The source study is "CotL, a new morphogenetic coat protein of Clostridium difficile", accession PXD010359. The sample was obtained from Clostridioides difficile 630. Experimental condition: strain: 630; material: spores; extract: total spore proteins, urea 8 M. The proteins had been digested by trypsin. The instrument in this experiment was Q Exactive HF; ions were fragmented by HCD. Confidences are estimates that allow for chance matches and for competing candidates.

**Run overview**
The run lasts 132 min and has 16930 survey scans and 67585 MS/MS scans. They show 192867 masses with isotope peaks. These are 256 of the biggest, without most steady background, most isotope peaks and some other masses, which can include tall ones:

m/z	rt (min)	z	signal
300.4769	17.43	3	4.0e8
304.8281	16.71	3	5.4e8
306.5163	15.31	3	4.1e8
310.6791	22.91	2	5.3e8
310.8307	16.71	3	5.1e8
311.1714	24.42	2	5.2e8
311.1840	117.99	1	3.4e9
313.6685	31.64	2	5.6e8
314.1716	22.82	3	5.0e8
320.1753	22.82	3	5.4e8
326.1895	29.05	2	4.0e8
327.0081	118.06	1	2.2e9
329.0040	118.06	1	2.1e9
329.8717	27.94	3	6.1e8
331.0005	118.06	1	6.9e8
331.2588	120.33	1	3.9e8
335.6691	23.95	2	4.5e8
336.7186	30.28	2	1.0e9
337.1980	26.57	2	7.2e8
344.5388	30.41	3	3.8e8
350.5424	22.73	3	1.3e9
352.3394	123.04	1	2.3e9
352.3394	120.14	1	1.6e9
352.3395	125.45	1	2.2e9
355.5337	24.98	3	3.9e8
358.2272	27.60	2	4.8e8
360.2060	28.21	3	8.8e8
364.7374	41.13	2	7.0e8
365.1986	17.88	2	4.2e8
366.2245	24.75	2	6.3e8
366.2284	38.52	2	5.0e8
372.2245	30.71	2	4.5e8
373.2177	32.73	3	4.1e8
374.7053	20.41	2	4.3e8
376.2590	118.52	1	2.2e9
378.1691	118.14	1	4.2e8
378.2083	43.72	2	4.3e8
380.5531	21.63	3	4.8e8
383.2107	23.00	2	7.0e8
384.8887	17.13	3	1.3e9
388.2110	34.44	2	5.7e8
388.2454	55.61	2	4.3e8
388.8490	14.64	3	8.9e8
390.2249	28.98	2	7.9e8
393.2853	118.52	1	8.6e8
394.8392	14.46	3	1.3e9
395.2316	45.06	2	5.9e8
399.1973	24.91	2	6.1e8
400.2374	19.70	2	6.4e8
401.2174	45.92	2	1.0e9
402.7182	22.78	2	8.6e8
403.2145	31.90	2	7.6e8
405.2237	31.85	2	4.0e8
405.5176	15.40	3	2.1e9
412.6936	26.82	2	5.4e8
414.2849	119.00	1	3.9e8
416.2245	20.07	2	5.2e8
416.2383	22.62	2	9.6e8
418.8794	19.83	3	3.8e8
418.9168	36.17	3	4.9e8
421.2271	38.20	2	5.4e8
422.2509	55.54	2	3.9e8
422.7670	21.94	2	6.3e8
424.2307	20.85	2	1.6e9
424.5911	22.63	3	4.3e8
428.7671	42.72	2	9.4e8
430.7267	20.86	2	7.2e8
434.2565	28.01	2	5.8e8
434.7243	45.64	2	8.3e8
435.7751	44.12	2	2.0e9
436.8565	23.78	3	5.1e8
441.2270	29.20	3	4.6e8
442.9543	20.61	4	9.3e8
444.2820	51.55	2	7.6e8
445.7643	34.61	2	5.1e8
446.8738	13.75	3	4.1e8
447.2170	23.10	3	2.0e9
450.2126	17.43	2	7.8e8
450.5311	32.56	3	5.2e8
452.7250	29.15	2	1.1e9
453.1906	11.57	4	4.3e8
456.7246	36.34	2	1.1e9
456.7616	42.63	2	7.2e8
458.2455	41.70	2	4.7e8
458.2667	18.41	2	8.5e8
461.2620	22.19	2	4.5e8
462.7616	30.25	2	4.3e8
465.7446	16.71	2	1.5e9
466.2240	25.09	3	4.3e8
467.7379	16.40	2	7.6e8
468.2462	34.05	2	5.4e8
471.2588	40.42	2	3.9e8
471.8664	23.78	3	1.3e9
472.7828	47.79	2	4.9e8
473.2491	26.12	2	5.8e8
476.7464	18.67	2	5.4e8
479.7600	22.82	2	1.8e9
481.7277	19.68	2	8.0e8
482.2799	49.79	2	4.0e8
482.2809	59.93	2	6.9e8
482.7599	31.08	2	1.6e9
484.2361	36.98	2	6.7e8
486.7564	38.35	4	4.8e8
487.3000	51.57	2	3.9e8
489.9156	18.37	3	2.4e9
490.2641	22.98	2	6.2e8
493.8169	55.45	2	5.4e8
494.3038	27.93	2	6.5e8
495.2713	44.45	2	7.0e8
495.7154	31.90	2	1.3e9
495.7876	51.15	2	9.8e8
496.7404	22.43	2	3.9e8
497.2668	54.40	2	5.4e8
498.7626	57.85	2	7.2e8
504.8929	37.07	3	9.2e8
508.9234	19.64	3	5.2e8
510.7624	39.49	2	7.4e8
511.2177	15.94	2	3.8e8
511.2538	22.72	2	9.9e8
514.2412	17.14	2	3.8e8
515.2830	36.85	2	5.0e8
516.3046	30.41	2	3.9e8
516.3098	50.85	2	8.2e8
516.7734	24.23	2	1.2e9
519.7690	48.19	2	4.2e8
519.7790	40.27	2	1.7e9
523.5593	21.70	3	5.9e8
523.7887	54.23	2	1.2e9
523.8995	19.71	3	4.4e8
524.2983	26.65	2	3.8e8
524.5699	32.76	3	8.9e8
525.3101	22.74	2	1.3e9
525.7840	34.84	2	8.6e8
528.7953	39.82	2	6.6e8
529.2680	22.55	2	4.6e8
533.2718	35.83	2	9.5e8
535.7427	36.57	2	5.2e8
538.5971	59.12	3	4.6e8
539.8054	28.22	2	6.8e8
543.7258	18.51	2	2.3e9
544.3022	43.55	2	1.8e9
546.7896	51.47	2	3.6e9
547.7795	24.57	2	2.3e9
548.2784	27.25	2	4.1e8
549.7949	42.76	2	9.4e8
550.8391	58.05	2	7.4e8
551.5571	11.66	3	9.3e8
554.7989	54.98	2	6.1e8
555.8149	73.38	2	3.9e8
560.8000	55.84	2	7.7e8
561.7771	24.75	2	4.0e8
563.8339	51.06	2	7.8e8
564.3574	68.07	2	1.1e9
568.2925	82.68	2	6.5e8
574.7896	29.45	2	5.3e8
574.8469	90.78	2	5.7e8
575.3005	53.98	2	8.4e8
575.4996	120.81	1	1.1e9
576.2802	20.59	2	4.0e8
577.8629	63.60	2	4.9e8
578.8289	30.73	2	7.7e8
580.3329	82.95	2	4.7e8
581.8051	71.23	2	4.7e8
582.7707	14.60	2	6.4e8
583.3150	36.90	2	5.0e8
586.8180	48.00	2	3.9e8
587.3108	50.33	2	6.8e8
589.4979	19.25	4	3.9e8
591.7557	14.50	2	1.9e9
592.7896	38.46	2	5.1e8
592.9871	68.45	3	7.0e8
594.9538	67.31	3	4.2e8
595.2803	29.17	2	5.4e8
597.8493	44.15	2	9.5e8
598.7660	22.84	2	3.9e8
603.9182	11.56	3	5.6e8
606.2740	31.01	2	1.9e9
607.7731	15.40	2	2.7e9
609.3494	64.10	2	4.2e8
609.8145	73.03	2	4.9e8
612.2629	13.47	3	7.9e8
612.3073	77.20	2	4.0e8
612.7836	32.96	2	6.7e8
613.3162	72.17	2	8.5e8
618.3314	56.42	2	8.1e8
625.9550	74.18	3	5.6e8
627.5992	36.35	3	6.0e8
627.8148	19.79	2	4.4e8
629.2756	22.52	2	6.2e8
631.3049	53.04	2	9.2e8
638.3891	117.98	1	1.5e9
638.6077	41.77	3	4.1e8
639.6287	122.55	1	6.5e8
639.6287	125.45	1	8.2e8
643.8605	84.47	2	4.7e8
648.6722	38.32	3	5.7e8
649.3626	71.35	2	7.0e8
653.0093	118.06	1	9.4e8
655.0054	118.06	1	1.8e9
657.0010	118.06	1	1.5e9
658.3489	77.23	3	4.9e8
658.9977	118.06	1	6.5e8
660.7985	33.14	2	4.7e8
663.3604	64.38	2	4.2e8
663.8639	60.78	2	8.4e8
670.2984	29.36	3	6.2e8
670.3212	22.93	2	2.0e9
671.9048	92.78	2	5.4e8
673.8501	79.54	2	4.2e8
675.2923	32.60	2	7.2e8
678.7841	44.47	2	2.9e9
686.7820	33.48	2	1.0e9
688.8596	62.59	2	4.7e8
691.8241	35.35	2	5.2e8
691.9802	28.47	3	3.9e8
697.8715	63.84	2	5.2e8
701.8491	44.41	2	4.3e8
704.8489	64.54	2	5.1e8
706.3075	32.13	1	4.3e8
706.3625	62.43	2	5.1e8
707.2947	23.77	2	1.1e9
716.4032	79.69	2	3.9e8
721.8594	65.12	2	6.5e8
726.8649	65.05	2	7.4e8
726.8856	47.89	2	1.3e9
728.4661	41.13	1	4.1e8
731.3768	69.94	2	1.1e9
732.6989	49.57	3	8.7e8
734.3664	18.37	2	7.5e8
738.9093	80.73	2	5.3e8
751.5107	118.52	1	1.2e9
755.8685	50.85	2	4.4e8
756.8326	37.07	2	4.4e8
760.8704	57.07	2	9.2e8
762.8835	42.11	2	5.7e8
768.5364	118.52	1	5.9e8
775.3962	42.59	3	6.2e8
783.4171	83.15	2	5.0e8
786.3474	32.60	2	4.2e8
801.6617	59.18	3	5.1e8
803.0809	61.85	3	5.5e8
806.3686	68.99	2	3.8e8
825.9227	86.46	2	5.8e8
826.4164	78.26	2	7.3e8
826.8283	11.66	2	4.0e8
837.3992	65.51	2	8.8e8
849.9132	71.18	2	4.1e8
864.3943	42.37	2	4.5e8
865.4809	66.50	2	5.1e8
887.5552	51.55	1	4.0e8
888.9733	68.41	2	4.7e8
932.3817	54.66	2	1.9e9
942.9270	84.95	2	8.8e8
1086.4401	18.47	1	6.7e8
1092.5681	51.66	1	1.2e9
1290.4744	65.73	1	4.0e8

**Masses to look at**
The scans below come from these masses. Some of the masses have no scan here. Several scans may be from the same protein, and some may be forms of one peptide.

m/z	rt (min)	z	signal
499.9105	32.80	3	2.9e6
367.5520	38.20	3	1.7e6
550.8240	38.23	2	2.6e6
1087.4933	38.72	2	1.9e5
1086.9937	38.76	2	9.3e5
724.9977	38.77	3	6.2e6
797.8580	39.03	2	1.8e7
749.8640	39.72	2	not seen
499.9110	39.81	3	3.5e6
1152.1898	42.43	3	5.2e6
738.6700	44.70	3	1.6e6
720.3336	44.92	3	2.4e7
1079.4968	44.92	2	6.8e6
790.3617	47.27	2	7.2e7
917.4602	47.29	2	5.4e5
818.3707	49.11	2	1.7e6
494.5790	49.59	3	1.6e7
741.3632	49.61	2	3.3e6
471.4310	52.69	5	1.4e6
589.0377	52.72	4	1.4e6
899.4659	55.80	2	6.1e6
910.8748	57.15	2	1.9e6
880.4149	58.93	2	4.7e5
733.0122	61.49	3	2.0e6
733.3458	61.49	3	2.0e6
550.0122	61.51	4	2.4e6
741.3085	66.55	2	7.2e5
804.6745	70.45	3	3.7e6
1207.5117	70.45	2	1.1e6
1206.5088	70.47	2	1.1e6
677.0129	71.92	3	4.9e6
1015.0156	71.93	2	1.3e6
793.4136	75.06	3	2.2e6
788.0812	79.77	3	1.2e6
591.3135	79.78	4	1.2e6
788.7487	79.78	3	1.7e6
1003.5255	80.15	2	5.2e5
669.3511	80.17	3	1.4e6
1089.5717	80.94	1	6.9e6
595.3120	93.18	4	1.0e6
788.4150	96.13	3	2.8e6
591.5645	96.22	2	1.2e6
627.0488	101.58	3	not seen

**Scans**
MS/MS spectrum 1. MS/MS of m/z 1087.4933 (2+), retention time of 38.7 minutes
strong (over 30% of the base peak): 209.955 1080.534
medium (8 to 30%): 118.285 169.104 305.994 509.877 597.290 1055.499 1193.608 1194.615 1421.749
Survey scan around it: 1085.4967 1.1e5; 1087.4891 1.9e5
Ion assignments:
597.290,y5
1080.534,y9
1193.608,y10 +L
1194.615,y10 M+1
Likeliest peptide: TAM[+15.9949]C[+57.0215]SGEGGILPEEKEASYK via the M+1 peak
Match probability: 0.60
Competing matches: another sequence or form 0.40

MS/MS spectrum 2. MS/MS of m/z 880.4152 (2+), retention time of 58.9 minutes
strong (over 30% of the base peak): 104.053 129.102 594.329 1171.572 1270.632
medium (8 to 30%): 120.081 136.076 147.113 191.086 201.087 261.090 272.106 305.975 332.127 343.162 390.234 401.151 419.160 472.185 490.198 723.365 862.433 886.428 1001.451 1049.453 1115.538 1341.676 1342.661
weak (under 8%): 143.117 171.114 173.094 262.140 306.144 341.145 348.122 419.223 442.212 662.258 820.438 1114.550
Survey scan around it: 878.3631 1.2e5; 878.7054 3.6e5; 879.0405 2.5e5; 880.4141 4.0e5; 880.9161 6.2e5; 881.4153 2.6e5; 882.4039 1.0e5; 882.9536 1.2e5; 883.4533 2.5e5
Ion assignments:
147.113,y1 +K
262.140,y2 +D
390.234,y3 +K
594.329,y5 +GF
723.365,y6 +E
886.428,y7 +Y
1001.451,y8 +D
1114.550,y9 +L
1171.572,y10 +G
1270.632,y11 +V
1341.676,y12 +A
419.160,b4
490.198,b5 +A
129.102,y1-H2O
272.106,b3-H2O
401.151,b4-H2O
472.185,b5-H2O
143.117,internal-AV-CO
171.114,internal-AV
201.087,internal-EA
261.090,internal-ME
332.127,internal-MEA
348.122,internal-SME
104.053,M immonium
120.081,F immonium
136.076,Y immonium
Likeliest peptide: ASMEAVGLDYEGFKDK
Match probability: 0.99

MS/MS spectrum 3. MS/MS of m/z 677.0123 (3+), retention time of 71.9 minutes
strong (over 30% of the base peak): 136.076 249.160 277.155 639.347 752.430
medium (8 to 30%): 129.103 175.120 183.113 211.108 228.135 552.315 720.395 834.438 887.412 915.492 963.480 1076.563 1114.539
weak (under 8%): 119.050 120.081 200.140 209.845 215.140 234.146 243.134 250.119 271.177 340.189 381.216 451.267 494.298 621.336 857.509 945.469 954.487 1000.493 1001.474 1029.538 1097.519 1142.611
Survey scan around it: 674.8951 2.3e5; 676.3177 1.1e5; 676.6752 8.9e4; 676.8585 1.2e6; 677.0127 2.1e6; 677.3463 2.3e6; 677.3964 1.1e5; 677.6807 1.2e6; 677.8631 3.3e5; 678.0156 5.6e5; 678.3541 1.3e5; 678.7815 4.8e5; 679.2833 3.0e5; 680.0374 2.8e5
Ion assignments:
175.120,y1 +R
451.267,y3 +YL
552.315,y4 +T
639.347,y5 +S
752.430,y6 +L
915.492,y7 +Y
1029.538,y8 +N
228.135,b2 +LN
887.412,b8
1000.493,b9 +L
1114.539,b10 +N
271.177,y2-NH3
621.336,y5-H2O
211.108,b2-NH3
1097.519,b10-NH3
200.140,a2
136.076,Y immonium
Likeliest peptide: LNTEKEGDLNYLSTYLR
Match probability: 0.99
Probably mixed in: LYIENPELFSK (2+, m/z 676.86): y2 234.146, b2 277.155, y3 381.216, y4 494.298, y6 720.395, y7 834.438, y8 963.480, y9 1076.563

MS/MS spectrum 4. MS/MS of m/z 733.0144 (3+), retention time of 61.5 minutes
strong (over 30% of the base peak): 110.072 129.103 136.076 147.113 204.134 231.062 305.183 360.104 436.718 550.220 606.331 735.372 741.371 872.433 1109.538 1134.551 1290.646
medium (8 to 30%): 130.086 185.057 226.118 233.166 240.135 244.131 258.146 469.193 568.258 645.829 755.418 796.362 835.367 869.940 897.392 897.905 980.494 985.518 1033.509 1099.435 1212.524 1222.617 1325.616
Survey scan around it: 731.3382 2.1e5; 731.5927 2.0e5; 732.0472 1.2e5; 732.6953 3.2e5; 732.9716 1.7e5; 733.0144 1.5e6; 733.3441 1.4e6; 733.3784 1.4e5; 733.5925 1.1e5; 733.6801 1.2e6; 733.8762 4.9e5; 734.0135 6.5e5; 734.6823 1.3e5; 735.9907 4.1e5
Ion assignments:
147.113,y1 +K
204.134,y2 +G
305.183,y3 +T
606.331,y6 +MAV
735.372,y7 +E
872.433,y8 +H
436.718,y8++
985.518,y9 +I
741.371,y13++
869.940,y15++ +EK
231.062,b2 +DD
360.104,b3 +E
1099.435,b9
550.220,b9++
1212.524,b10 +I
1325.616,b11 +I
796.362,b13++ +HE
897.392,b15++ +MA
129.103,y1-H2O
130.086,y1-NH3
835.367,b7-H2O
240.135,internal-EK-H2O
258.146,internal-EK
110.072,H immonium
Likeliest peptide: DDEVEKHMDIIHEMAVTGK
Match probability: 0.99

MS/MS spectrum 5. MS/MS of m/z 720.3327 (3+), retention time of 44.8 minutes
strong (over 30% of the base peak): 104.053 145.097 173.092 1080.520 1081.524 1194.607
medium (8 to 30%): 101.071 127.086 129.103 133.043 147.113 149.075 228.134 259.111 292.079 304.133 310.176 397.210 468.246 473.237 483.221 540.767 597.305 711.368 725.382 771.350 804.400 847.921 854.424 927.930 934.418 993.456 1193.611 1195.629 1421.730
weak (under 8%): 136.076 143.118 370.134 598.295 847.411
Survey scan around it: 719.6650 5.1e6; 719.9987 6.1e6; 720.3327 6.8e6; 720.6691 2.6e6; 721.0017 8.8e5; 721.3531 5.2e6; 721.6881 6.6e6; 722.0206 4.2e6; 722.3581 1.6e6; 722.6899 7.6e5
Ion assignments:
147.113,y1 +K
310.176,y2 +Y
397.210,y3 +S
468.246,y4 +A
725.382,y6 +KE
854.424,y7 +E
1080.520,y9 +PE
540.767,y9++
1193.611,y10 +L
597.305,y10++
847.411,y16++
173.092,b2 +TA
304.133,b3 +M
129.103,y1-H2O
145.097,a2
228.134,internal-GGI
292.079,internal-MC[+57.0215]
104.053,M immonium
133.043,C(cam) immonium
136.076,Y immonium
1081.524,y9 M+1
1194.607,y10 M+1
Likeliest peptide: TAMC[+57.0215]SGEGGILPEEKEASYK via the M+2 peak
Match probability: 0.99

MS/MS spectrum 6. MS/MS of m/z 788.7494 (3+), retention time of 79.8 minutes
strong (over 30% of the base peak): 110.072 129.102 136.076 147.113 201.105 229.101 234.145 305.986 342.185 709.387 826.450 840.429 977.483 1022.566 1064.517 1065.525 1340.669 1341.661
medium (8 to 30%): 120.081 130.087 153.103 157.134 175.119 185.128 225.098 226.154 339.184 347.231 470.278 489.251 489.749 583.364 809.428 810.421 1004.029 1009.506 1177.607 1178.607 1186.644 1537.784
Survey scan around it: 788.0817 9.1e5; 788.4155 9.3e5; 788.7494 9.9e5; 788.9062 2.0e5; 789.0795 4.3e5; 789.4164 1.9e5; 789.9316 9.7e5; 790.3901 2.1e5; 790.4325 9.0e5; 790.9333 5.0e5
Ion assignments:
147.113,y1 +K
234.145,y2 +S
347.231,y3 +L
709.387,y7
840.429,y8 +M
977.483,y9 +H
489.251,y9++
1064.517,y10 +S
1177.607,y11 +I
1340.669,y12 +Y
226.154,b2 +KP
470.278,b4 +MI
583.364,b5 +I
826.450,b7 +EN
1022.566,b9 +PV
129.102,y1-H2O
130.087,y1-NH3
339.184,b3-H2O
809.428,b7-NH3
157.134,internal-AL-CO
185.128,internal-AL
201.105,internal-PM-CO
225.098,internal-SH
229.101,internal-PM
342.185,internal-PMI
110.072,H immonium
120.081,F immonium
136.076,Y immonium
489.749,y9++ M+1
1065.525,y10 M+1
1178.607,y11 M+1
1341.661,y12 M+1
Likeliest peptide: KPMIIENPVYISHMSFGALSK via the M+2 peak
Match probability: 0.99

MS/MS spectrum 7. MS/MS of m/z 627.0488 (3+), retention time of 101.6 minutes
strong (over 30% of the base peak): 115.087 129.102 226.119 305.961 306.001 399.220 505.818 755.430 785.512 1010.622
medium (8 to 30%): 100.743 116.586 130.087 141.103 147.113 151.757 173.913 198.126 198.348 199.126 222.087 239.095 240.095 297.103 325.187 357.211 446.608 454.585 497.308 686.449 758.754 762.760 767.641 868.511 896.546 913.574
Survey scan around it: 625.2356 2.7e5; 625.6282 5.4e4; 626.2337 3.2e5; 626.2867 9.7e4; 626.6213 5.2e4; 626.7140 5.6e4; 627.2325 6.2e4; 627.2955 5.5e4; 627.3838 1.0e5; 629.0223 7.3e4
Ion assignments:
147.113,y1 +K
686.449,y6
785.512,y7 +V
913.574,y8 +Q
1010.622,y9 +P
505.818,y9++
357.211,b3 +LKD
755.430,b7
868.511,b8 +I
129.102,y1-H2O
130.087,y1-NH3
896.546,y8-NH3
497.308,y9-NH3++
325.187,internal-PQV
399.220,internal-DIGL
Likeliest peptide: LKDIGLDIPQVLELALK via the M+1 peak
Match probability: 0.90

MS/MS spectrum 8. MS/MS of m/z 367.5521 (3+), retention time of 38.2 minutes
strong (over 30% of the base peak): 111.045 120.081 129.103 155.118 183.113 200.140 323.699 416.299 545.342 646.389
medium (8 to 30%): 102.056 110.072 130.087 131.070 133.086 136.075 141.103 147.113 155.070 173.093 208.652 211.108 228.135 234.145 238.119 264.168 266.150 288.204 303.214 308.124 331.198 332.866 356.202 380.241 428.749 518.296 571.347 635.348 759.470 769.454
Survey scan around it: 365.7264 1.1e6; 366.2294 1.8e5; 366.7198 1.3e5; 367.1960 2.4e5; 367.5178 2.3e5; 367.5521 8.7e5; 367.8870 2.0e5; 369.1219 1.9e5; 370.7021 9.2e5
Ion assignments:
147.113,y1 +K
303.214,y2 +R
416.299,y3 +I
208.652,y3++
545.342,y4 +E
646.389,y5 +T
323.699,y5++
759.470,y6 +L
380.241,y6++
228.135,b2 +NL
129.103,y1-H2O
130.087,y1-NH3
264.168,y4-H2O++
428.749,y7-NH3++
211.108,b2-NH3
200.140,a2
102.056,E immonium
Likeliest peptide: NLNLTEIRK
Match probability: 0.99

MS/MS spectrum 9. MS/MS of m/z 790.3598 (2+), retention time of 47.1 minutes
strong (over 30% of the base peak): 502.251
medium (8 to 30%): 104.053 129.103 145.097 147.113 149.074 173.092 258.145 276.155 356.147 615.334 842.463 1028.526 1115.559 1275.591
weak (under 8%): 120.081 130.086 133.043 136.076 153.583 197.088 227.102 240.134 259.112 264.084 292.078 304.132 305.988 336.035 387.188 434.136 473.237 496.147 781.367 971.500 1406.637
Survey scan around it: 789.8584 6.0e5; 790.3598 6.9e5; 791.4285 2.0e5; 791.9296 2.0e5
Ion assignments:
147.113,y1 +K
276.155,y2 +E
502.251,y4 +PE
615.334,y5 +L
842.463,y8 +GGI
971.500,y9 +E
1028.526,y10 +G
1115.559,y11 +S
1275.591,y12 +C[+57.0215]
1406.637,y13 +M
173.092,b2 +TA
304.132,b3 +M
129.103,y1-H2O
130.086,y1-NH3
258.145,y2-H2O
387.188,y3-H2O
145.097,a2
227.102,internal-PE
264.084,internal-MC[+57.0215]-CO
292.078,internal-MC[+57.0215]
356.147,internal-PEE
434.136,internal-C[+57.0215]SGE
104.053,M immonium
133.043,C(cam) immonium
Likeliest peptide: TAMC[+57.0215]SGEGGILPEEK via the M+1 peak
Match probability: 0.99

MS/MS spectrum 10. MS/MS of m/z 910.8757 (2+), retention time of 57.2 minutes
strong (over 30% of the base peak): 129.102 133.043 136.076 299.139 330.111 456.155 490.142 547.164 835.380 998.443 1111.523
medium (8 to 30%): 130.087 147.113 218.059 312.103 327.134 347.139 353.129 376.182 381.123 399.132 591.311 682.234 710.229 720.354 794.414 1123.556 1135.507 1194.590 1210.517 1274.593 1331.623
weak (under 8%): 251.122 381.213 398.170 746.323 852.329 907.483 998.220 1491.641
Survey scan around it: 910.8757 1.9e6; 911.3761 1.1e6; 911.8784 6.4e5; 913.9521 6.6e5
Ion assignments:
147.113,y1 +K
376.182,y3 +ND
591.311,y5 +SK
720.354,y6 +E
835.380,y7 +D
998.443,y8 +Y
1111.523,y9 +I
1274.593,y10 +Y
1331.623,y11 +G
1491.641,y12 +C[+57.0215]
746.323,y12++
330.111,b3 +C[+39.9949]SV
490.142,b4 +C[+57.0215]
547.164,b5 +G
710.229,b6 +Y
129.102,y1-H2O
130.087,y1-NH3
312.103,b3-H2O
682.234,a6
218.059,internal-C[+57.0215]G
347.139,internal-SVC[+57.0215]
381.123,internal-C[+57.0215]GY
133.043,C(cam) immonium
136.076,Y immonium
Likeliest peptide: C[+39.9949]SVC[+57.0215]GYIYDESKNDK
Match probability: 0.70
Competing matches: another sequence or form 0.30

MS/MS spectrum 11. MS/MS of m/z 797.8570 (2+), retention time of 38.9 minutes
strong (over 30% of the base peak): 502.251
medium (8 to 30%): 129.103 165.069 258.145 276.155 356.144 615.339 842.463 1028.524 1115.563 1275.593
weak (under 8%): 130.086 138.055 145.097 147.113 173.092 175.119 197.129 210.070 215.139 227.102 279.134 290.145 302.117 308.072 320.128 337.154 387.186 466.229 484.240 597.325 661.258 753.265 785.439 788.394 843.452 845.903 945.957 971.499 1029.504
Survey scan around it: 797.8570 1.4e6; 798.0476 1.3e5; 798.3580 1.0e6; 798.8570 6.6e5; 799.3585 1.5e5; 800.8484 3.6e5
Ion assignments:
147.113,y1 +K
276.155,y2 +E
502.251,y4 +PE
615.339,y5 +L
785.439,y7 +GI
842.463,y8 +G
971.499,y9 +E
1028.524,y10 +G
1115.563,y11 +S
1275.593,y12 +C[+57.0215]
173.092,b2 +TA
320.128,b3 +M[+15.9949]
753.265,b7
129.103,y1-H2O
130.086,y1-NH3
258.145,y2-H2O
387.186,y3-H2O
484.240,y4-H2O
597.325,y5-H2O
302.117,b3-H2O
145.097,a2
227.102,internal-PE
308.072,internal-M[+15.9949]C[+57.0215]
356.144,internal-PEE
Likeliest peptide: TAM[+15.9949]C[+57.0215]SGEGGILPEEK
Match probability: 0.99

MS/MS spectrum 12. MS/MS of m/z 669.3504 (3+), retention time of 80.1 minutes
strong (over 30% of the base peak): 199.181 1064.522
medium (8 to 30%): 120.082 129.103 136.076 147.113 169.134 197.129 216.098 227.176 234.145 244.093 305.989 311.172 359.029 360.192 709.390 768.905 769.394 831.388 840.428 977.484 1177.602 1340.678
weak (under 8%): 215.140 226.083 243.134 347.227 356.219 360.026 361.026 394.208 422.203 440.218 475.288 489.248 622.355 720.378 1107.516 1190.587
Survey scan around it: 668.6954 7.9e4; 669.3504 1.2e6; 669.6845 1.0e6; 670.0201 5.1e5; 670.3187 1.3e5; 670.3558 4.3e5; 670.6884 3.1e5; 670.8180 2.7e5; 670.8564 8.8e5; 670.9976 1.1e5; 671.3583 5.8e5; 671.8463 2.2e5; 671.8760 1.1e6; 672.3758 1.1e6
Ion assignments:
147.113,y1 +K
234.145,y2 +S
347.227,y3 +L
475.288,y5 +GA
622.355,y6 +F
709.390,y7 +S
840.428,y8 +M
977.484,y9 +H
489.248,y9++
1064.522,y10 +S
1177.602,y11 +I
1340.678,y12 +Y
720.378,y13++ +V
768.905,y14++ +P
227.176,b2 +II
356.219,b3 +E
129.103,y1-H2O
199.181,a2
169.134,internal-PV-CO
197.129,internal-PV
215.140,internal-IE-CO
216.098,internal-EN-CO
226.083,internal-EN-H2O
243.134,internal-IE
244.093,internal-EN
311.172,internal-NPV
360.192,internal-PVY
440.218,internal-ENPV
120.082,F immonium
136.076,Y immonium
Likeliest peptide: IIENPVYISHMSFGALSK
Match probability: 0.99

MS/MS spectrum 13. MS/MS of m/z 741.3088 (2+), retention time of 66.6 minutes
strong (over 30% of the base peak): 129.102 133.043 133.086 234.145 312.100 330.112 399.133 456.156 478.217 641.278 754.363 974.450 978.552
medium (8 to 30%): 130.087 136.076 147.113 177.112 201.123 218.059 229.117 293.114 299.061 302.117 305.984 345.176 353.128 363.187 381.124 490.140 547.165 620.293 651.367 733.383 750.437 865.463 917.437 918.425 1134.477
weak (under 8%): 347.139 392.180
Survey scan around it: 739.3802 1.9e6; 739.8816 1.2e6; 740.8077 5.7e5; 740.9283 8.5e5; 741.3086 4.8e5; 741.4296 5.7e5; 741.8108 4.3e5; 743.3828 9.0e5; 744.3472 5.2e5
Ion assignments:
147.113,y1 +K
234.145,y2 +S
363.187,y3 +E
478.217,y4 +D
641.278,y5 +Y
754.363,y6 +I
917.437,y7 +Y
974.450,y8 +G
1134.477,y9 +C[+57.0215]
347.139,b3 +C[+57.0215]SV
129.102,y1-H2O
130.087,y1-NH3
345.176,y3-H2O
133.043,a1
218.059,internal-C[+57.0215]G
381.124,internal-C[+57.0215]GY
392.180,internal-IYD
136.076,Y immonium
Likeliest peptide: C[+57.0215]SVC[+57.0215]GYIYDESK via the M+1 peak
Match probability: 0.99

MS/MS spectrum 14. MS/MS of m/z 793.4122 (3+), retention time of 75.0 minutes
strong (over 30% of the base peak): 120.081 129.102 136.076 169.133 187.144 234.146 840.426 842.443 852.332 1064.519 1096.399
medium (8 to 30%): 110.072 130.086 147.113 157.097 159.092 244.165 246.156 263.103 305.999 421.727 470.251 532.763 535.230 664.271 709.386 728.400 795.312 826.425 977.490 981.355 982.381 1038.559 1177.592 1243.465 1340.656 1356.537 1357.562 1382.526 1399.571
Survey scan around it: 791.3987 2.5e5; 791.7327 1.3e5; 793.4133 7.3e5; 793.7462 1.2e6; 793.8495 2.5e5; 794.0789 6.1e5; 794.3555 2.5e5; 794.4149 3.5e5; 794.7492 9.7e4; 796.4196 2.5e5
Against scan 12, the neutral mass is about 372.19 Da heavier. Recurring here: scan 12's y1, y2, y7, y8, y9, y10, y11 and y12. Shifted by that mass: that scan's b3 to 728.400 (b6 here).
Ion assignments:
147.113,y1 +K
234.146,y2 +S
709.386,y7
840.426,y8 +M
977.490,y9 +H
1064.519,y10 +S
532.763,y10++
1177.592,y11 +I
1340.656,y12 +Y
728.400,b6
842.443,b7 +N
421.727,b7++
470.251,b8++ +P
1038.559,b9 +V
129.102,y1-H2O
130.086,y1-NH3
826.425,b14-H2O++
110.072,H immonium
120.081,F immonium
136.076,Y immonium
Likeliest peptide: KPM[+15.9949]IIENPVYISHMSFGALSK
Match probability: 0.99

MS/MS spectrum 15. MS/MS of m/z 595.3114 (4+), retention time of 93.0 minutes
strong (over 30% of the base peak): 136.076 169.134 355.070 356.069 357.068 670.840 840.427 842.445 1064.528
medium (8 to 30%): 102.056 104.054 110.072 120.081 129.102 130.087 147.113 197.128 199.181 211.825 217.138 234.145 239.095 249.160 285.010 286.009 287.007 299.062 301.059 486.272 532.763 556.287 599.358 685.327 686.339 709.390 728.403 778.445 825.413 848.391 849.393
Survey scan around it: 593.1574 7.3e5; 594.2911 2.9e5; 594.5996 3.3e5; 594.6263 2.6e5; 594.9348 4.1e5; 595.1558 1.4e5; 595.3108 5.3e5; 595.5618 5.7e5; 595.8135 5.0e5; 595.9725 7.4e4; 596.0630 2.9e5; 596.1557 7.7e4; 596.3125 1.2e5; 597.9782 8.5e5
The same neutral mass as scan 14, at another charge, but 18 min later. Recurring here: scan 14's b6, b7, y1, y2, y7, y8, y10 and y10++.
Ion assignments:
147.113,y1 +K
234.145,y2 +S
709.390,y7
840.427,y8 +M
1064.528,y10 +SH
532.763,y10++
670.840,y12++ +YI
486.272,b4
599.358,b5 +I
728.403,b6 +E
842.445,b7 +N
129.102,y1-H2O
130.087,y1-NH3
778.445,b7-CH4SO
825.413,b7-NH3
169.134,internal-PV-CO
197.128,internal-PV
102.056,E immonium
104.054,M immonium
110.072,H immonium
120.081,F immonium
136.076,Y immonium
Likeliest peptide: KPM[+15.9949]IIENPVYISHMSFGALSK
Match probability: 0.99

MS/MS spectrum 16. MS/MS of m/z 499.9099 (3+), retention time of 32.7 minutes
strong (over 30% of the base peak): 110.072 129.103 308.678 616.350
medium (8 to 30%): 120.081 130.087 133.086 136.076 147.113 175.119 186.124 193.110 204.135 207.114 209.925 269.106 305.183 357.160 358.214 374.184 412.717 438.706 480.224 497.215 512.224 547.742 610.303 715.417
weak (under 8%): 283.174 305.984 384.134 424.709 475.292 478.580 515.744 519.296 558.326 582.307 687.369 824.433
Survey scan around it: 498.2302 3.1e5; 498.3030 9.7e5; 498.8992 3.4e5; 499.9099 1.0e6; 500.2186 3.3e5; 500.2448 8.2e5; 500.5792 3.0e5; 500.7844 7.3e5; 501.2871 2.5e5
Against scan 4, the neutral mass is about 699.31 Da lighter. The peaks in common include scan 4's y1, y2 and y3. Moved by the same mass, divided by the ion's charge: scan 4's b15++ to 547.742 (b9++ here).
Ion assignments:
147.113,y1 +K
204.135,y2 +G
305.183,y3 +T
475.292,y5 +AV
269.106,b2 +HM
384.134,b3 +D
497.215,b4 +I
610.303,b5 +I
374.184,b6++ +H
438.706,b7++ +E
512.224,b8++ +M[+15.9949]
547.742,b9++ +A
129.103,y1-H2O
130.087,y1-NH3
186.124,y2-H2O
558.326,y6-CH4SO
687.369,y7-CH4SO
824.433,y8-CH4SO
582.307,a5
478.580,parent-CH4SO+++
110.072,H immonium
Likeliest peptide: HMDIIHEM[+15.9949]AVTGK
Match probability: 0.99

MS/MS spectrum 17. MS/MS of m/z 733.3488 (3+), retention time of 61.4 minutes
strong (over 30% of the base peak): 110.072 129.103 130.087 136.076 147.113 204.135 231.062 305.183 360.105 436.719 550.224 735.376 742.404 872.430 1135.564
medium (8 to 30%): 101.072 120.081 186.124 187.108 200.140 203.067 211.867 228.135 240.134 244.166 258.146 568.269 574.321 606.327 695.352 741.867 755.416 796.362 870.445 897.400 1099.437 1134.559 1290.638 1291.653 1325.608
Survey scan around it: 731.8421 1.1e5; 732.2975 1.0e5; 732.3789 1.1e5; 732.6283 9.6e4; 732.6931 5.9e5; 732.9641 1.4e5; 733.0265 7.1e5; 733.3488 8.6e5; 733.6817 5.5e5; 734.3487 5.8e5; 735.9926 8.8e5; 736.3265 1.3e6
Ion assignments:
147.113,y1 +K
204.135,y2 +G
305.183,y3 +T
606.327,y6 +MAV
735.376,y7 +E
872.430,y8 +H
436.719,y8++
231.062,b2 +DD
360.105,b3 +E
1099.437,b9
550.224,b9++
1325.608,b11 +II
796.362,b13++ +HE
897.400,b15++ +MA
129.103,y1-H2O
130.087,y1-NH3
186.124,y2-H2O
187.108,y2-NH3
203.067,a2
240.134,internal-EK-H2O
258.146,internal-EK
110.072,H immonium
Likeliest peptide: DDEVEKHMDIIHEMAVTGK via the M+1 peak
Match probability: 0.99

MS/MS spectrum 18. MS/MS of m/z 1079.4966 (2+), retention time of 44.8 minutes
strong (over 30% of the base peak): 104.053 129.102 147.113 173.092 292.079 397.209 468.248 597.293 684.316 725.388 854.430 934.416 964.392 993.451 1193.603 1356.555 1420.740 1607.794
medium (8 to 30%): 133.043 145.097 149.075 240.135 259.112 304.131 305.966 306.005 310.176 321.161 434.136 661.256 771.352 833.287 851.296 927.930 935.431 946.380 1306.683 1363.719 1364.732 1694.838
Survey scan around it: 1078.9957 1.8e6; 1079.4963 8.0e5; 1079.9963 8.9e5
Ion assignments:
147.113,y1 +K
310.176,y2 +Y
397.209,y3 +S
468.248,y4 +A
597.293,y5 +E
725.388,y6 +K
854.430,y7 +E
1193.603,y10 +LPE
1306.683,y11 +I
1363.719,y12 +G
1420.740,y13 +G
173.092,b2 +TA
304.131,b3 +M
851.296,b9
964.392,b10 +I
129.102,y1-H2O
833.287,b9-H2O
946.380,b10-H2O
145.097,a2
292.079,internal-MC[+57.0215]
434.136,internal-C[+57.0215]SGE
684.316,internal-PEEKEA
104.053,M immonium
133.043,C(cam) immonium
1364.732,y12 M+1
Likeliest peptide: TAMC[+57.0215]SGEGGILPEEKEASYK via the M+1 peak
Match probability: 0.98

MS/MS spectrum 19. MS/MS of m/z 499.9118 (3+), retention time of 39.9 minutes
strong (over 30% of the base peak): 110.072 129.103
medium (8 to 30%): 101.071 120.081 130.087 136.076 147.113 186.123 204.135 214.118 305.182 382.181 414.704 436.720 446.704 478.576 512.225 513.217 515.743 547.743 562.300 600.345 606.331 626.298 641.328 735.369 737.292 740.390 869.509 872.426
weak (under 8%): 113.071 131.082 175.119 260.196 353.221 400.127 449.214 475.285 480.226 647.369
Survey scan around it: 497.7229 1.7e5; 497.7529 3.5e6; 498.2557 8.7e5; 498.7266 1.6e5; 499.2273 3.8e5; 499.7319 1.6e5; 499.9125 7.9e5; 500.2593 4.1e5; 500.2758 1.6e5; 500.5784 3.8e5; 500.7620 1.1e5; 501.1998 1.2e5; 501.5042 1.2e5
The same precursor as scan 16, but 7 min later. A modification may sit on another residue here, which would move the fragments between the two sites. Recurring here: that scan's b8++, b9++, y1, y2, y3 and y5.
Ion assignments:
147.113,y1 +K
204.135,y2 +G
305.182,y3 +T
475.285,y5 +AV
606.331,y6 +M
735.369,y7 +E
872.426,y8 +H
436.720,y8++
400.127,b3 +HM[+15.9949]D
513.217,b4 +I
626.298,b5 +I
382.181,b6++ +H
446.704,b7++ +E
512.225,b8++ +M
547.743,b9++ +A
129.103,y1-H2O
130.087,y1-NH3
186.123,y2-H2O
449.214,b4-CH4SO
562.300,b5-CH4SO
478.576,parent-CH4SO+++
110.072,H immonium
Likeliest peptide: HM[+15.9949]DIIHEMAVTGK
Match probability: 0.99

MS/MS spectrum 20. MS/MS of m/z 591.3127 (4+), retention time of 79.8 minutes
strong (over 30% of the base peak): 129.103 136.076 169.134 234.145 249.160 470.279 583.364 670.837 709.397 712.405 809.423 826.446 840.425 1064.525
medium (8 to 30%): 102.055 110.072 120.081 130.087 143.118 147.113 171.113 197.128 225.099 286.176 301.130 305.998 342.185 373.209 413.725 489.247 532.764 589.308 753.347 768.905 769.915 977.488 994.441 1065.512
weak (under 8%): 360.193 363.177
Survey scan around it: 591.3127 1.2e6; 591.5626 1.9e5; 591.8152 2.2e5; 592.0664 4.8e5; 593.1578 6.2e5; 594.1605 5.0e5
Compared with scan 14, this peptide measures about 15.99 Da lighter. Recurring here: scan 14's y1, y2, y7, y8, y9, y10 and y10++. Moved by the same mass, divided by the ion's charge: that scan's b6 to 712.405, b7 to 826.446, b7++ to 413.725.
Ion assignments:
147.113,y1 +K
234.145,y2 +S
709.397,y7
840.425,y8 +M
977.488,y9 +H
489.247,y9++
1064.525,y10 +S
532.764,y10++
589.308,y11++ +I
670.837,y12++ +Y
768.905,y14++ +PV
470.279,b4
583.364,b5 +I
712.405,b6 +E
826.446,b7 +N
413.725,b7++
129.103,y1-H2O
130.087,y1-NH3
809.423,b7-NH3
169.134,internal-PV-CO
197.128,internal-PV
225.099,internal-SH
342.185,internal-PMI
360.193,internal-PVY
102.055,E immonium
110.072,H immonium
120.081,F immonium
136.076,Y immonium
Likeliest peptide: KPMIIENPVYISHMSFGALSK
Match probability: 0.99

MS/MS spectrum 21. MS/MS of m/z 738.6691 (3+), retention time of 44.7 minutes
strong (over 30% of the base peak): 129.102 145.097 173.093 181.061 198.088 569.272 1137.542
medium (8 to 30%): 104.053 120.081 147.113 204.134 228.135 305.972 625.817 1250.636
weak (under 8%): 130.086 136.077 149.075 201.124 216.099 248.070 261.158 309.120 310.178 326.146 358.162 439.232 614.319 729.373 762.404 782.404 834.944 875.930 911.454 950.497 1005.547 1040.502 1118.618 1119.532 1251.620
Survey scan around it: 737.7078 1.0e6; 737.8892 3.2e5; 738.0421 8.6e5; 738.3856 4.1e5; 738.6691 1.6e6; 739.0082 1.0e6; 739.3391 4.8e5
Ion assignments:
147.113,y1 +K
310.178,y2 +Y
782.404,y6
911.454,y7 +E
1040.502,y8 +E
1137.542,y9 +P
569.272,y9++
1250.636,y10 +L
625.817,y10++
875.930,y16++
173.093,b2 +TA
129.102,y1-H2O
130.086,y1-NH3
1119.532,y9-H2O
145.097,a2
228.135,internal-GGI
248.070,internal-C[+57.0215]S
104.053,M immonium
136.077,Y immonium
Likeliest peptide: TAMC[+57.0215]SGEGGILPEEK[+57.0215]EASYK
Match probability: 0.30
Competing matches: TAMC[+57.0215]SGEGGILPEEKE[+57.0215]ASYK 0.05; another sequence or form 0.65
Positional isomers that this scan does not fully resolve.

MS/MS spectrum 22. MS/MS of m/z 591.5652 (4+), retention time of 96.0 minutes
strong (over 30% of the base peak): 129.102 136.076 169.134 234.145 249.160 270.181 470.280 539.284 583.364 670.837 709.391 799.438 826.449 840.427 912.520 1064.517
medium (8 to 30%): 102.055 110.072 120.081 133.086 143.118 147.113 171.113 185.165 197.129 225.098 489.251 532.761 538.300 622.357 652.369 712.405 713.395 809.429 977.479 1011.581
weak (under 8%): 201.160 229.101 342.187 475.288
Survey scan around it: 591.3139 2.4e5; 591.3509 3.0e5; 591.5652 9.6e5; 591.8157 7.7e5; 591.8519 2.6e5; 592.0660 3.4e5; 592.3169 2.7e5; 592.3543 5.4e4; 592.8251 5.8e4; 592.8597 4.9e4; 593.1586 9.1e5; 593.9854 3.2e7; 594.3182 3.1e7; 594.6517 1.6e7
Ion assignments:
147.113,y1 +K
234.145,y2 +S
475.288,y5 +GAL
622.357,y6 +F
709.391,y7 +S
840.427,y8 +M
977.479,y9 +H
489.251,y9++
1064.517,y10 +S
532.761,y10++
670.837,y12++ +YI
470.280,b4
583.364,b5 +I
712.405,b6 +E
826.449,b7 +N
129.102,y1-H2O
809.429,b7-NH3
169.134,internal-PV-CO
197.129,internal-PV
225.098,internal-SH
229.101,internal-PM
342.187,internal-PMI
102.055,E immonium
110.072,H immonium
120.081,F immonium
136.076,Y immonium
Likeliest peptide: KPMIIENPVYISHMSFGALSK via the M+1 peak
Match probability: 0.99

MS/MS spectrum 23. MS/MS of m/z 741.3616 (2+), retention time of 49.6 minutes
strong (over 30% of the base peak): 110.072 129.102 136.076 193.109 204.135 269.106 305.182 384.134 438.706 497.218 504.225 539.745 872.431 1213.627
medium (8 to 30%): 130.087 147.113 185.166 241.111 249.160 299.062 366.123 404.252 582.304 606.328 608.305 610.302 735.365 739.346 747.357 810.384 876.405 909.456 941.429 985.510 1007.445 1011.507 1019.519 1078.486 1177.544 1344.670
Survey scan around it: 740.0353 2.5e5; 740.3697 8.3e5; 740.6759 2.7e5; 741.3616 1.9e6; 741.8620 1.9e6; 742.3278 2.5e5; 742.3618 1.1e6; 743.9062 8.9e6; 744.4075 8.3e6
Against scan 16, the neutral mass is about 16.00 Da lighter. Shared peaks include that scan's b2, b3, b4, b5, b7++, y1, y2 and y3. Moved by the same mass, divided by the ion's charge: that scan's b8++ to 504.225, b9++ to 539.745.
Ion assignments:
147.113,y1 +K
204.135,y2 +G
305.182,y3 +T
404.252,y4 +V
606.328,y6 +MA
735.365,y7 +E
872.431,y8 +H
985.510,y9 +I
1213.627,y11 +DI
1344.670,y12 +M
269.106,b2 +HM
384.134,b3 +D
497.218,b4 +I
610.302,b5 +I
747.357,b6 +H
876.405,b7 +E
438.706,b7++
1007.445,b8 +M
504.225,b8++
1078.486,b9 +A
539.745,b9++
1177.544,b10 +V
129.102,y1-H2O
130.087,y1-NH3
366.123,b3-H2O
241.111,a2
582.304,a5
110.072,H immonium
Likeliest peptide: HMDIIHEMAVTGK
Match probability: 0.90

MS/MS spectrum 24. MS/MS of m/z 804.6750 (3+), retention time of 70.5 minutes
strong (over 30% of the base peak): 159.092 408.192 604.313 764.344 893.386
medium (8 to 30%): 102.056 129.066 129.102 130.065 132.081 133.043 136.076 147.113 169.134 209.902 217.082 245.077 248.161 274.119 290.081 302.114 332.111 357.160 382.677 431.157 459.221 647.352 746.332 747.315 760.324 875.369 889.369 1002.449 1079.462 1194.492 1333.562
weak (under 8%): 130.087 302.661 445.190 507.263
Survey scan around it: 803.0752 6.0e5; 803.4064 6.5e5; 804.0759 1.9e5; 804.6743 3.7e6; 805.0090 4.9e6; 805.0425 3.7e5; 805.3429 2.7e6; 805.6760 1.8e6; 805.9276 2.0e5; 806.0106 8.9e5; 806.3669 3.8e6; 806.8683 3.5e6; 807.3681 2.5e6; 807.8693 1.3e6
Ion assignments:
147.113,y1 +K
248.161,y2 +T
408.192,y3 +C[+57.0215]
507.263,y4 +V
604.313,y5 +P
302.661,y5++
764.344,y6 +C[+57.0215]
382.677,y6++
893.386,y7 +E
1079.462,y8 +W
1194.492,y9 +D
459.221,b4
760.324,b6 +WD
889.369,b7 +E
445.190,b7++
1002.449,b8 +L
1333.562,b11 +SED
129.102,y1-H2O
130.087,y1-NH3
746.332,y6-H2O
747.315,y6-NH3
875.369,y7-H2O
217.082,internal-SE
245.077,internal-DE
274.119,internal-WD-CO
290.081,internal-EC[+57.0215]
302.114,internal-WD
332.111,internal-SED
357.160,internal-C[+57.0215]PV
431.157,internal-WDE
102.056,E immonium
133.043,C(cam) immonium
159.092,W immonium
Likeliest peptide: NDKTWDELSEDWEC[+57.0215]PVC[+57.0215]TK
Match probability: 0.99

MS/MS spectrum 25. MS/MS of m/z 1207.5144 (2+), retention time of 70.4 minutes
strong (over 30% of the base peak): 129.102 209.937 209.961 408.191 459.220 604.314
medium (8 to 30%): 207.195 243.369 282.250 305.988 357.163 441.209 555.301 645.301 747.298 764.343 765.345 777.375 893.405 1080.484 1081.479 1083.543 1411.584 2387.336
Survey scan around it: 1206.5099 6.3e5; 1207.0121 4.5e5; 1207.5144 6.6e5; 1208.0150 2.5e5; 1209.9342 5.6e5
Ion assignments:
408.191,y3 +C[+57.0215]TK
604.314,y5 +PV
764.343,y6 +C[+57.0215]
459.220,b4
645.301,b5 +W
129.102,y1-H2O
441.209,b4-H2O
765.345,y6 M+1
Likeliest peptide: NDKTWDELSEDWEC[+57.0215]PVC[+57.0215]TK via the M+2 peak
Match probability: 0.90

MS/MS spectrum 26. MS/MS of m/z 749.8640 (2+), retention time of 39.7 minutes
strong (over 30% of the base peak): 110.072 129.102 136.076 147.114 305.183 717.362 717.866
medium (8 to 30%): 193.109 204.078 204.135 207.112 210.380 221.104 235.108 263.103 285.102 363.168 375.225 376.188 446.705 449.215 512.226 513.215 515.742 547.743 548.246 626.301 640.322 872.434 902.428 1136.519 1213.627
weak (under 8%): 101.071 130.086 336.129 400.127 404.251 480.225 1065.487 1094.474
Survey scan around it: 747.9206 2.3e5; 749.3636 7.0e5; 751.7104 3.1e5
Ion assignments:
147.114,y1 +K
204.135,y2 +G
305.183,y3 +T
404.251,y4 +V
872.434,y8
1213.627,y11 +DII
285.102,b2 +HM[+15.9949]
400.127,b3 +D
513.215,b4 +I
626.301,b5 +I
446.705,b7++ +HE
512.226,b8++ +M
1094.474,b9 +A
547.743,b9++
129.102,y1-H2O
130.086,y1-NH3
717.362,y7-H2O
221.104,b2-CH4SO
336.129,b3-CH4SO
449.215,b4-CH4SO
110.072,H immonium
548.246,b9++ M+1
Likeliest peptide: HM[+15.9949]DIIHEMAVTGK via the M+1 peak
Match probability: 0.99

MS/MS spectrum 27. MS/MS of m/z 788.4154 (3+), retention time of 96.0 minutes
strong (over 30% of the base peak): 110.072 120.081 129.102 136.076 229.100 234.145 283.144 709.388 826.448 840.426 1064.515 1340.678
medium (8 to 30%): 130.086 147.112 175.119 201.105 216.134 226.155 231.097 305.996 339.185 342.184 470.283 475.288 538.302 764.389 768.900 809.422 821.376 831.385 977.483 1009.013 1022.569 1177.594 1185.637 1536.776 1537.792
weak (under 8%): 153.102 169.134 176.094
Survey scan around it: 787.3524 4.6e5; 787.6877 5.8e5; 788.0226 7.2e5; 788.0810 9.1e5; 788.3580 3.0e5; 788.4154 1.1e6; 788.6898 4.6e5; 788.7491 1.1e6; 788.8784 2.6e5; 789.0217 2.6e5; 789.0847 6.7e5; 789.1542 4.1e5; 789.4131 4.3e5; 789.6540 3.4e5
Ion assignments:
147.112,y1 +K
234.145,y2 +S
475.288,y5 +GAL
709.388,y7 +SF
840.426,y8 +M
977.483,y9 +H
1064.515,y10 +S
1177.594,y11 +I
1340.678,y12 +Y
1536.776,y14 +PV
768.900,y14++
226.155,b2 +KP
470.283,b4 +MI
826.448,b7 +IEN
1022.569,b9 +PV
1185.637,b10 +Y
129.102,y1-H2O
130.086,y1-NH3
216.134,y2-H2O
339.185,b3-H2O
809.422,b7-NH3
201.105,internal-PM-CO
229.100,internal-PM
342.184,internal-PMI
110.072,H immonium
120.081,F immonium
136.076,Y immonium
1537.792,y14 M+1
Likeliest peptide: KPMIIENPVYISHMSFGALSK via the M+1 peak
Match probability: 0.99

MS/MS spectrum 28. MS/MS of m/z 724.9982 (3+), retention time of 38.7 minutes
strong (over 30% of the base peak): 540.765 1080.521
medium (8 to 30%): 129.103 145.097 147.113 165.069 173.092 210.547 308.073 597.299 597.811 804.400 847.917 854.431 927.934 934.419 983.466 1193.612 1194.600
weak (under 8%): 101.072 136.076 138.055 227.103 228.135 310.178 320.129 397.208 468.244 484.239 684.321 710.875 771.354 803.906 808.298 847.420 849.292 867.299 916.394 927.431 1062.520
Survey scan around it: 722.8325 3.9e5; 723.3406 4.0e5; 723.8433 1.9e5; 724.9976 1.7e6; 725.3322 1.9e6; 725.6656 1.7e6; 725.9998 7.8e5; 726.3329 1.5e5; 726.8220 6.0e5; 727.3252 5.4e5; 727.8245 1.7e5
Against scan 11, this peptide measures about 578.27 Da heavier. The peaks in common include scan 11's b2, b3 and y1. Moved by the same mass: that scan's y2 to 854.431 (y7 here), y4 to 1080.521 (y9 here), y5 to 1193.612 (y10 here).
Ion assignments:
147.113,y1 +K
310.178,y2 +Y
397.208,y3 +S
468.244,y4 +A
597.299,y5 +E
854.431,y7 +EK
983.466,y8 +E
1080.521,y9 +P
540.765,y9++
1193.612,y10 +L
710.875,y13++ +GGI
803.906,y15++ +GE
847.420,y16++ +S
927.431,y17++ +C[+57.0215]
173.092,b2 +TA
320.129,b3 +M[+15.9949]
867.299,b9
129.103,y1-H2O
1062.520,y9-H2O
849.292,b9-H2O
145.097,a2
227.103,internal-PE
228.135,internal-GGI
308.073,internal-M[+15.9949]C[+57.0215]
484.239,internal-PEEK
684.321,internal-PEEKEA
136.076,Y immonium
847.917,y16++ M+1
927.934,y17++ M+1
Likeliest peptide: TAM[+15.9949]C[+57.0215]SGEGGILPEEKEASYK
Match probability: 0.99

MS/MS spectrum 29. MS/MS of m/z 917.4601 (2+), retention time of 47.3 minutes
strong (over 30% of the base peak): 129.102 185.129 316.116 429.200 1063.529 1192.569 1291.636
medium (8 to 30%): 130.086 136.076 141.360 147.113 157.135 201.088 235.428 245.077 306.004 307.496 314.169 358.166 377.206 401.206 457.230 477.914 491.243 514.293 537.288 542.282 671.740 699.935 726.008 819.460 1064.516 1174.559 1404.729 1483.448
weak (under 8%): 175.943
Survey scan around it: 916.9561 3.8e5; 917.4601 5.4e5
Ion assignments:
147.113,y1 +K
377.206,y3 +TE
491.243,y4 +N
819.460,y7 +SKL
1063.529,y9 +DE
1192.569,y10 +E
1291.636,y11 +V
1404.729,y12 +I
185.129,b2 +IA
314.169,b3 +E
429.200,b4 +D
542.282,b5 +I
129.102,y1-H2O
130.086,y1-NH3
1174.559,y10-H2O
157.135,a2
401.206,a4
201.088,internal-AE
245.077,internal-ED
316.116,internal-AED
457.230,internal-EDIV
Likeliest peptide: IAEDIVEDESKLNTEK via the M+1 peak
Match probability: 0.99

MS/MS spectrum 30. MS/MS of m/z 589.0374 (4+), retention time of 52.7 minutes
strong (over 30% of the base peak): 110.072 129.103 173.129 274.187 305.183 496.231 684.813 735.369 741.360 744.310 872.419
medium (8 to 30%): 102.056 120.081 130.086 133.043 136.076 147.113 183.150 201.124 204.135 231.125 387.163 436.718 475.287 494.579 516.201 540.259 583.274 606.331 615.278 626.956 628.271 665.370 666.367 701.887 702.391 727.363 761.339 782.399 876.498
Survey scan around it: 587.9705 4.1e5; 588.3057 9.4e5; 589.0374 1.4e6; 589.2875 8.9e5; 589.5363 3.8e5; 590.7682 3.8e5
Compared with scan 4, the neutral mass is about 156.10 Da heavier. Recurring here: that scan's y1, y2, y3, y6 and y7. Shifted by that mass, divided by the ion's charge: that scan's b2 to 387.163 (b3 here), b3 to 516.201 (b4 here), b9++ to 628.271 (b10++ here).
Ion assignments:
147.113,y1 +K
204.135,y2 +G
305.183,y3 +T
475.287,y5 +AV
606.331,y6 +M
735.369,y7 +E
387.163,b3 +RDD
516.201,b4 +E
615.278,b5 +V
744.310,b6 +E
872.419,b7 +K
436.718,b7++
628.271,b10++ +HMD
684.813,b11++ +I
741.360,b12++ +I
494.579,b12+++
540.259,b13+++ +H
583.274,b14+++ +E
626.956,b15+++ +M
129.103,y1-H2O
130.086,y1-NH3
496.231,b8-H2O++
173.129,internal-VT-CO
201.124,internal-VT
102.056,E immonium
110.072,H immonium
Likeliest peptide: RDDEVEKHMDIIHEMAVTGK
Match probability: 0.99

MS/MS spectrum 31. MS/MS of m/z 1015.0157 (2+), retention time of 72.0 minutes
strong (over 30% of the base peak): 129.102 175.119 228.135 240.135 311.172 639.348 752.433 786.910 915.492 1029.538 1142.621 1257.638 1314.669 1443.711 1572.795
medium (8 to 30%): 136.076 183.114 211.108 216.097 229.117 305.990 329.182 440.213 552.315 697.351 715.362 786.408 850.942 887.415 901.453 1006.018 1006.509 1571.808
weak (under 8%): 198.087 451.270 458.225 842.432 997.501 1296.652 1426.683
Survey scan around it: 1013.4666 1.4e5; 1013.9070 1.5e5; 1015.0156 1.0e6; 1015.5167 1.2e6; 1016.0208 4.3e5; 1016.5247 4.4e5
The same neutral mass as scan 3, in a different charge state and at about the same time. Shared peaks include scan 3's b8, y1, y3, y4, y5, y6, y7 and y8.
Ion assignments:
175.119,y1 +R
451.270,y3 +YL
552.315,y4 +T
639.348,y5 +S
752.433,y6 +L
915.492,y7 +Y
1029.538,y8 +N
1142.621,y9 +L
1257.638,y10 +D
1314.669,y11 +G
1443.711,y12 +E
1571.808,y13 +K
786.408,y13++
901.453,y15++ +TE
228.135,b2 +LN
329.182,b3 +T
458.225,b4 +E
715.362,b6 +KE
887.415,b8 +GD
1296.652,y11-H2O
1426.683,y12-NH3
211.108,b2-NH3
311.172,b3-H2O
440.213,b4-H2O
697.351,b6-H2O
1006.018,parent-H2O++
1006.509,parent-NH3++
198.087,internal-NT-H2O
216.097,internal-NT
229.117,internal-DL
136.076,Y immonium
786.910,y13++ M+1
Likeliest peptide: LNTEKEGDLNYLSTYLR
Match probability: 0.99

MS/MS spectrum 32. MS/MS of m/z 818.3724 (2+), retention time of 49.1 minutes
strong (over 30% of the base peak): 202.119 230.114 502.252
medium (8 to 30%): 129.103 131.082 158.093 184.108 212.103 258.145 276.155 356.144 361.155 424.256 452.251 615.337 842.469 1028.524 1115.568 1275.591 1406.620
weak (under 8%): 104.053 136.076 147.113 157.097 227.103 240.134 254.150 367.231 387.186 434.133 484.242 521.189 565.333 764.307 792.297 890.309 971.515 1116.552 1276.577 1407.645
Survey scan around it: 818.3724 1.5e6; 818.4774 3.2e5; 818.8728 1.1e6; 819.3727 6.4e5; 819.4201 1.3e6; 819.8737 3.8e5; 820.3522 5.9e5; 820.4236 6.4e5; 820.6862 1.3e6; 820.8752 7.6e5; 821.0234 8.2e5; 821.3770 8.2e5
Relative to scan 11, the neutral mass is about 41.03 Da heavier. Shared peaks include scan 11's y2, y4, y5, y8, y9, y10, y11 and y12. Moved by the same mass: scan 11's b3 to 361.155.
Ion assignments:
147.113,y1 +K
276.155,y2 +E
502.252,y4 +PE
615.337,y5 +L
842.469,y8 +GGI
971.515,y9 +E
1028.524,y10 +G
1115.568,y11 +S
1275.591,y12 +C[+57.0215]
1406.620,y13 +M
230.114,b2 +[+57.0215]-TA
361.155,b3 +M
521.189,b4 +C[+57.0215]
129.103,y1-H2O
258.145,y2-H2O
387.186,y3-H2O
484.242,y4-H2O
212.103,b2-H2O
890.309,b9-H2O
131.082,a1
202.119,a2
227.103,internal-PE
356.144,internal-PEE
434.133,internal-C[+57.0215]SGE
104.053,M immonium
Likeliest peptide: [+57.0215]-TAMC[+57.0215]SGEGGILPEEK
Match probability: 0.70
Competing matches: another sequence or form 0.30

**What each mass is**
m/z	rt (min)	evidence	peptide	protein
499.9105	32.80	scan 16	HMDIIHEM[+15.9949]AVTGK	Oxidative stress glutamate synthase (Q18A21)
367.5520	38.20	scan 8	NLNLTEIRK	ecfA2
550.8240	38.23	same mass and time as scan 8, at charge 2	NLNLTEIRK	ecfA2
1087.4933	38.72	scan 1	TAM[+15.9949]C[+57.0215]SGEGGILPEEKEASYK via the M+1 peak (uncertain)	Oxidative stress glutamate synthase (Q18A21), if the peptide is right
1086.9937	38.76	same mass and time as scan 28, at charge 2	TAM[+15.9949]C[+57.0215]SGEGGILPEEKEASYK	Oxidative stress glutamate synthase (Q18A21)
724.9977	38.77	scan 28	TAM[+15.9949]C[+57.0215]SGEGGILPEEKEASYK	Oxidative stress glutamate synthase (Q18A21)
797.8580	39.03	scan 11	TAM[+15.9949]C[+57.0215]SGEGGILPEEK	Oxidative stress glutamate synthase (Q18A21)
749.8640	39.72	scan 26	HM[+15.9949]DIIHEMAVTGK via the M+1 peak	Oxidative stress glutamate synthase (Q18A21)
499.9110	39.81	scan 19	HM[+15.9949]DIIHEMAVTGK	Oxidative stress glutamate synthase (Q18A21)
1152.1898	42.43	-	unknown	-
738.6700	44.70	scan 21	TAMC[+57.0215]SGEGGILPEEK[+57.0215]EASYK (only a guess)	Oxidative stress glutamate synthase (Q18A21), if the peptide is right
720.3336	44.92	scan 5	TAMC[+57.0215]SGEGGILPEEKEASYK via the M+2 peak	Oxidative stress glutamate synthase (Q18A21)
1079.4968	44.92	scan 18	TAMC[+57.0215]SGEGGILPEEKEASYK via the M+1 peak	Oxidative stress glutamate synthase (Q18A21)
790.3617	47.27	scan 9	TAMC[+57.0215]SGEGGILPEEK via the M+1 peak	Oxidative stress glutamate synthase (Q18A21)
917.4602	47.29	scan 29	IAEDIVEDESKLNTEK via the M+1 peak	Oxidative stress glutamate synthase (Q18A21)
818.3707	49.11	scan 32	[+57.0215]-TAMC[+57.0215]SGEGGILPEEK (uncertain)	Oxidative stress glutamate synthase (Q18A21), if the peptide is right
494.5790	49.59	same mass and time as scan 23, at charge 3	HMDIIHEMAVTGK	Oxidative stress glutamate synthase (Q18A21)
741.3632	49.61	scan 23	HMDIIHEMAVTGK	Oxidative stress glutamate synthase (Q18A21)
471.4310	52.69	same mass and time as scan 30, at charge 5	RDDEVEKHMDIIHEMAVTGK	Oxidative stress glutamate synthase (Q18A21)
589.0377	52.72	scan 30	RDDEVEKHMDIIHEMAVTGK	Oxidative stress glutamate synthase (Q18A21)
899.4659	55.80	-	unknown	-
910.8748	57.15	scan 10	C[+39.9949]SVC[+57.0215]GYIYDESKNDK (uncertain)	Oxidative stress glutamate synthase (Q18A21), if the peptide is right
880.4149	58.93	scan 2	ASMEAVGLDYEGFKDK	ecfA2
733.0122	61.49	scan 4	DDEVEKHMDIIHEMAVTGK	Oxidative stress glutamate synthase (Q18A21)
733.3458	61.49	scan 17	DDEVEKHMDIIHEMAVTGK via the M+1 peak	Oxidative stress glutamate synthase (Q18A21)
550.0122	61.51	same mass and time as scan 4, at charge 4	DDEVEKHMDIIHEMAVTGK	Oxidative stress glutamate synthase (Q18A21)
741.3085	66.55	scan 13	C[+57.0215]SVC[+57.0215]GYIYDESK via the M+1 peak	Oxidative stress glutamate synthase (Q18A21)
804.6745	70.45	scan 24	NDKTWDELSEDWEC[+57.0215]PVC[+57.0215]TK	Oxidative stress glutamate synthase (Q18A21)
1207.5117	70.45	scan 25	NDKTWDELSEDWEC[+57.0215]PVC[+57.0215]TK via the M+2 peak	Oxidative stress glutamate synthase (Q18A21)
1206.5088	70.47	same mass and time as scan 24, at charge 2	NDKTWDELSEDWEC[+57.0215]PVC[+57.0215]TK	Oxidative stress glutamate synthase (Q18A21)
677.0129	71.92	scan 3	LNTEKEGDLNYLSTYLR	Oxidative stress glutamate synthase (Q18A21)
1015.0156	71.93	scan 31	LNTEKEGDLNYLSTYLR	Oxidative stress glutamate synthase (Q18A21)
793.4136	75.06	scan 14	KPM[+15.9949]IIENPVYISHMSFGALSK	Oxidative stress glutamate synthase (Q18A21)
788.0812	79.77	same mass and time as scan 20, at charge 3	KPMIIENPVYISHMSFGALSK	Oxidative stress glutamate synthase (Q18A21)
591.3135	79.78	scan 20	KPMIIENPVYISHMSFGALSK	Oxidative stress glutamate synthase (Q18A21)
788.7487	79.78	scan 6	KPMIIENPVYISHMSFGALSK via the M+2 peak	Oxidative stress glutamate synthase (Q18A21)
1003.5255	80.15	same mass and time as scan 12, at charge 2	IIENPVYISHMSFGALSK	Oxidative stress glutamate synthase (Q18A21)
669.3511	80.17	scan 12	IIENPVYISHMSFGALSK	Oxidative stress glutamate synthase (Q18A21)
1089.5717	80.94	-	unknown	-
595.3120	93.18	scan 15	KPM[+15.9949]IIENPVYISHMSFGALSK	Oxidative stress glutamate synthase (Q18A21)
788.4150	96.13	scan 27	KPMIIENPVYISHMSFGALSK via the M+1 peak	Oxidative stress glutamate synthase (Q18A21)
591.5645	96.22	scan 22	KPMIIENPVYISHMSFGALSK via the M+1 peak	Oxidative stress glutamate synthase (Q18A21)
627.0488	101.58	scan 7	LKDIGLDIPQVLELALK via the M+1 peak	ecfA2

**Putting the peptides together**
- Scans 2, 7 and 8: 3 peptides of Energy-coupling factor transporter ATP-binding protein EcfA2 (ecfA2, Q18CI9). These scans cover residues 75-83, 125-140 and 240-256 of its 288 residues.
- Scans 3, 4, 5, 6, 9, 11, 12, 13, 14, 15, 16, 17, 18, 19, 20, 22, 23, 24, 25, 26, 27, 28, 29, 30 and 31: 11 peptides of Oxidative stress glutamate synthase (CD630_08280, Q18A21). These scans cover residues 6-36, 55-102, 150-170 and 185-204 of its 480 residues. Scans 1, 10, 21 and 32 may belong here too.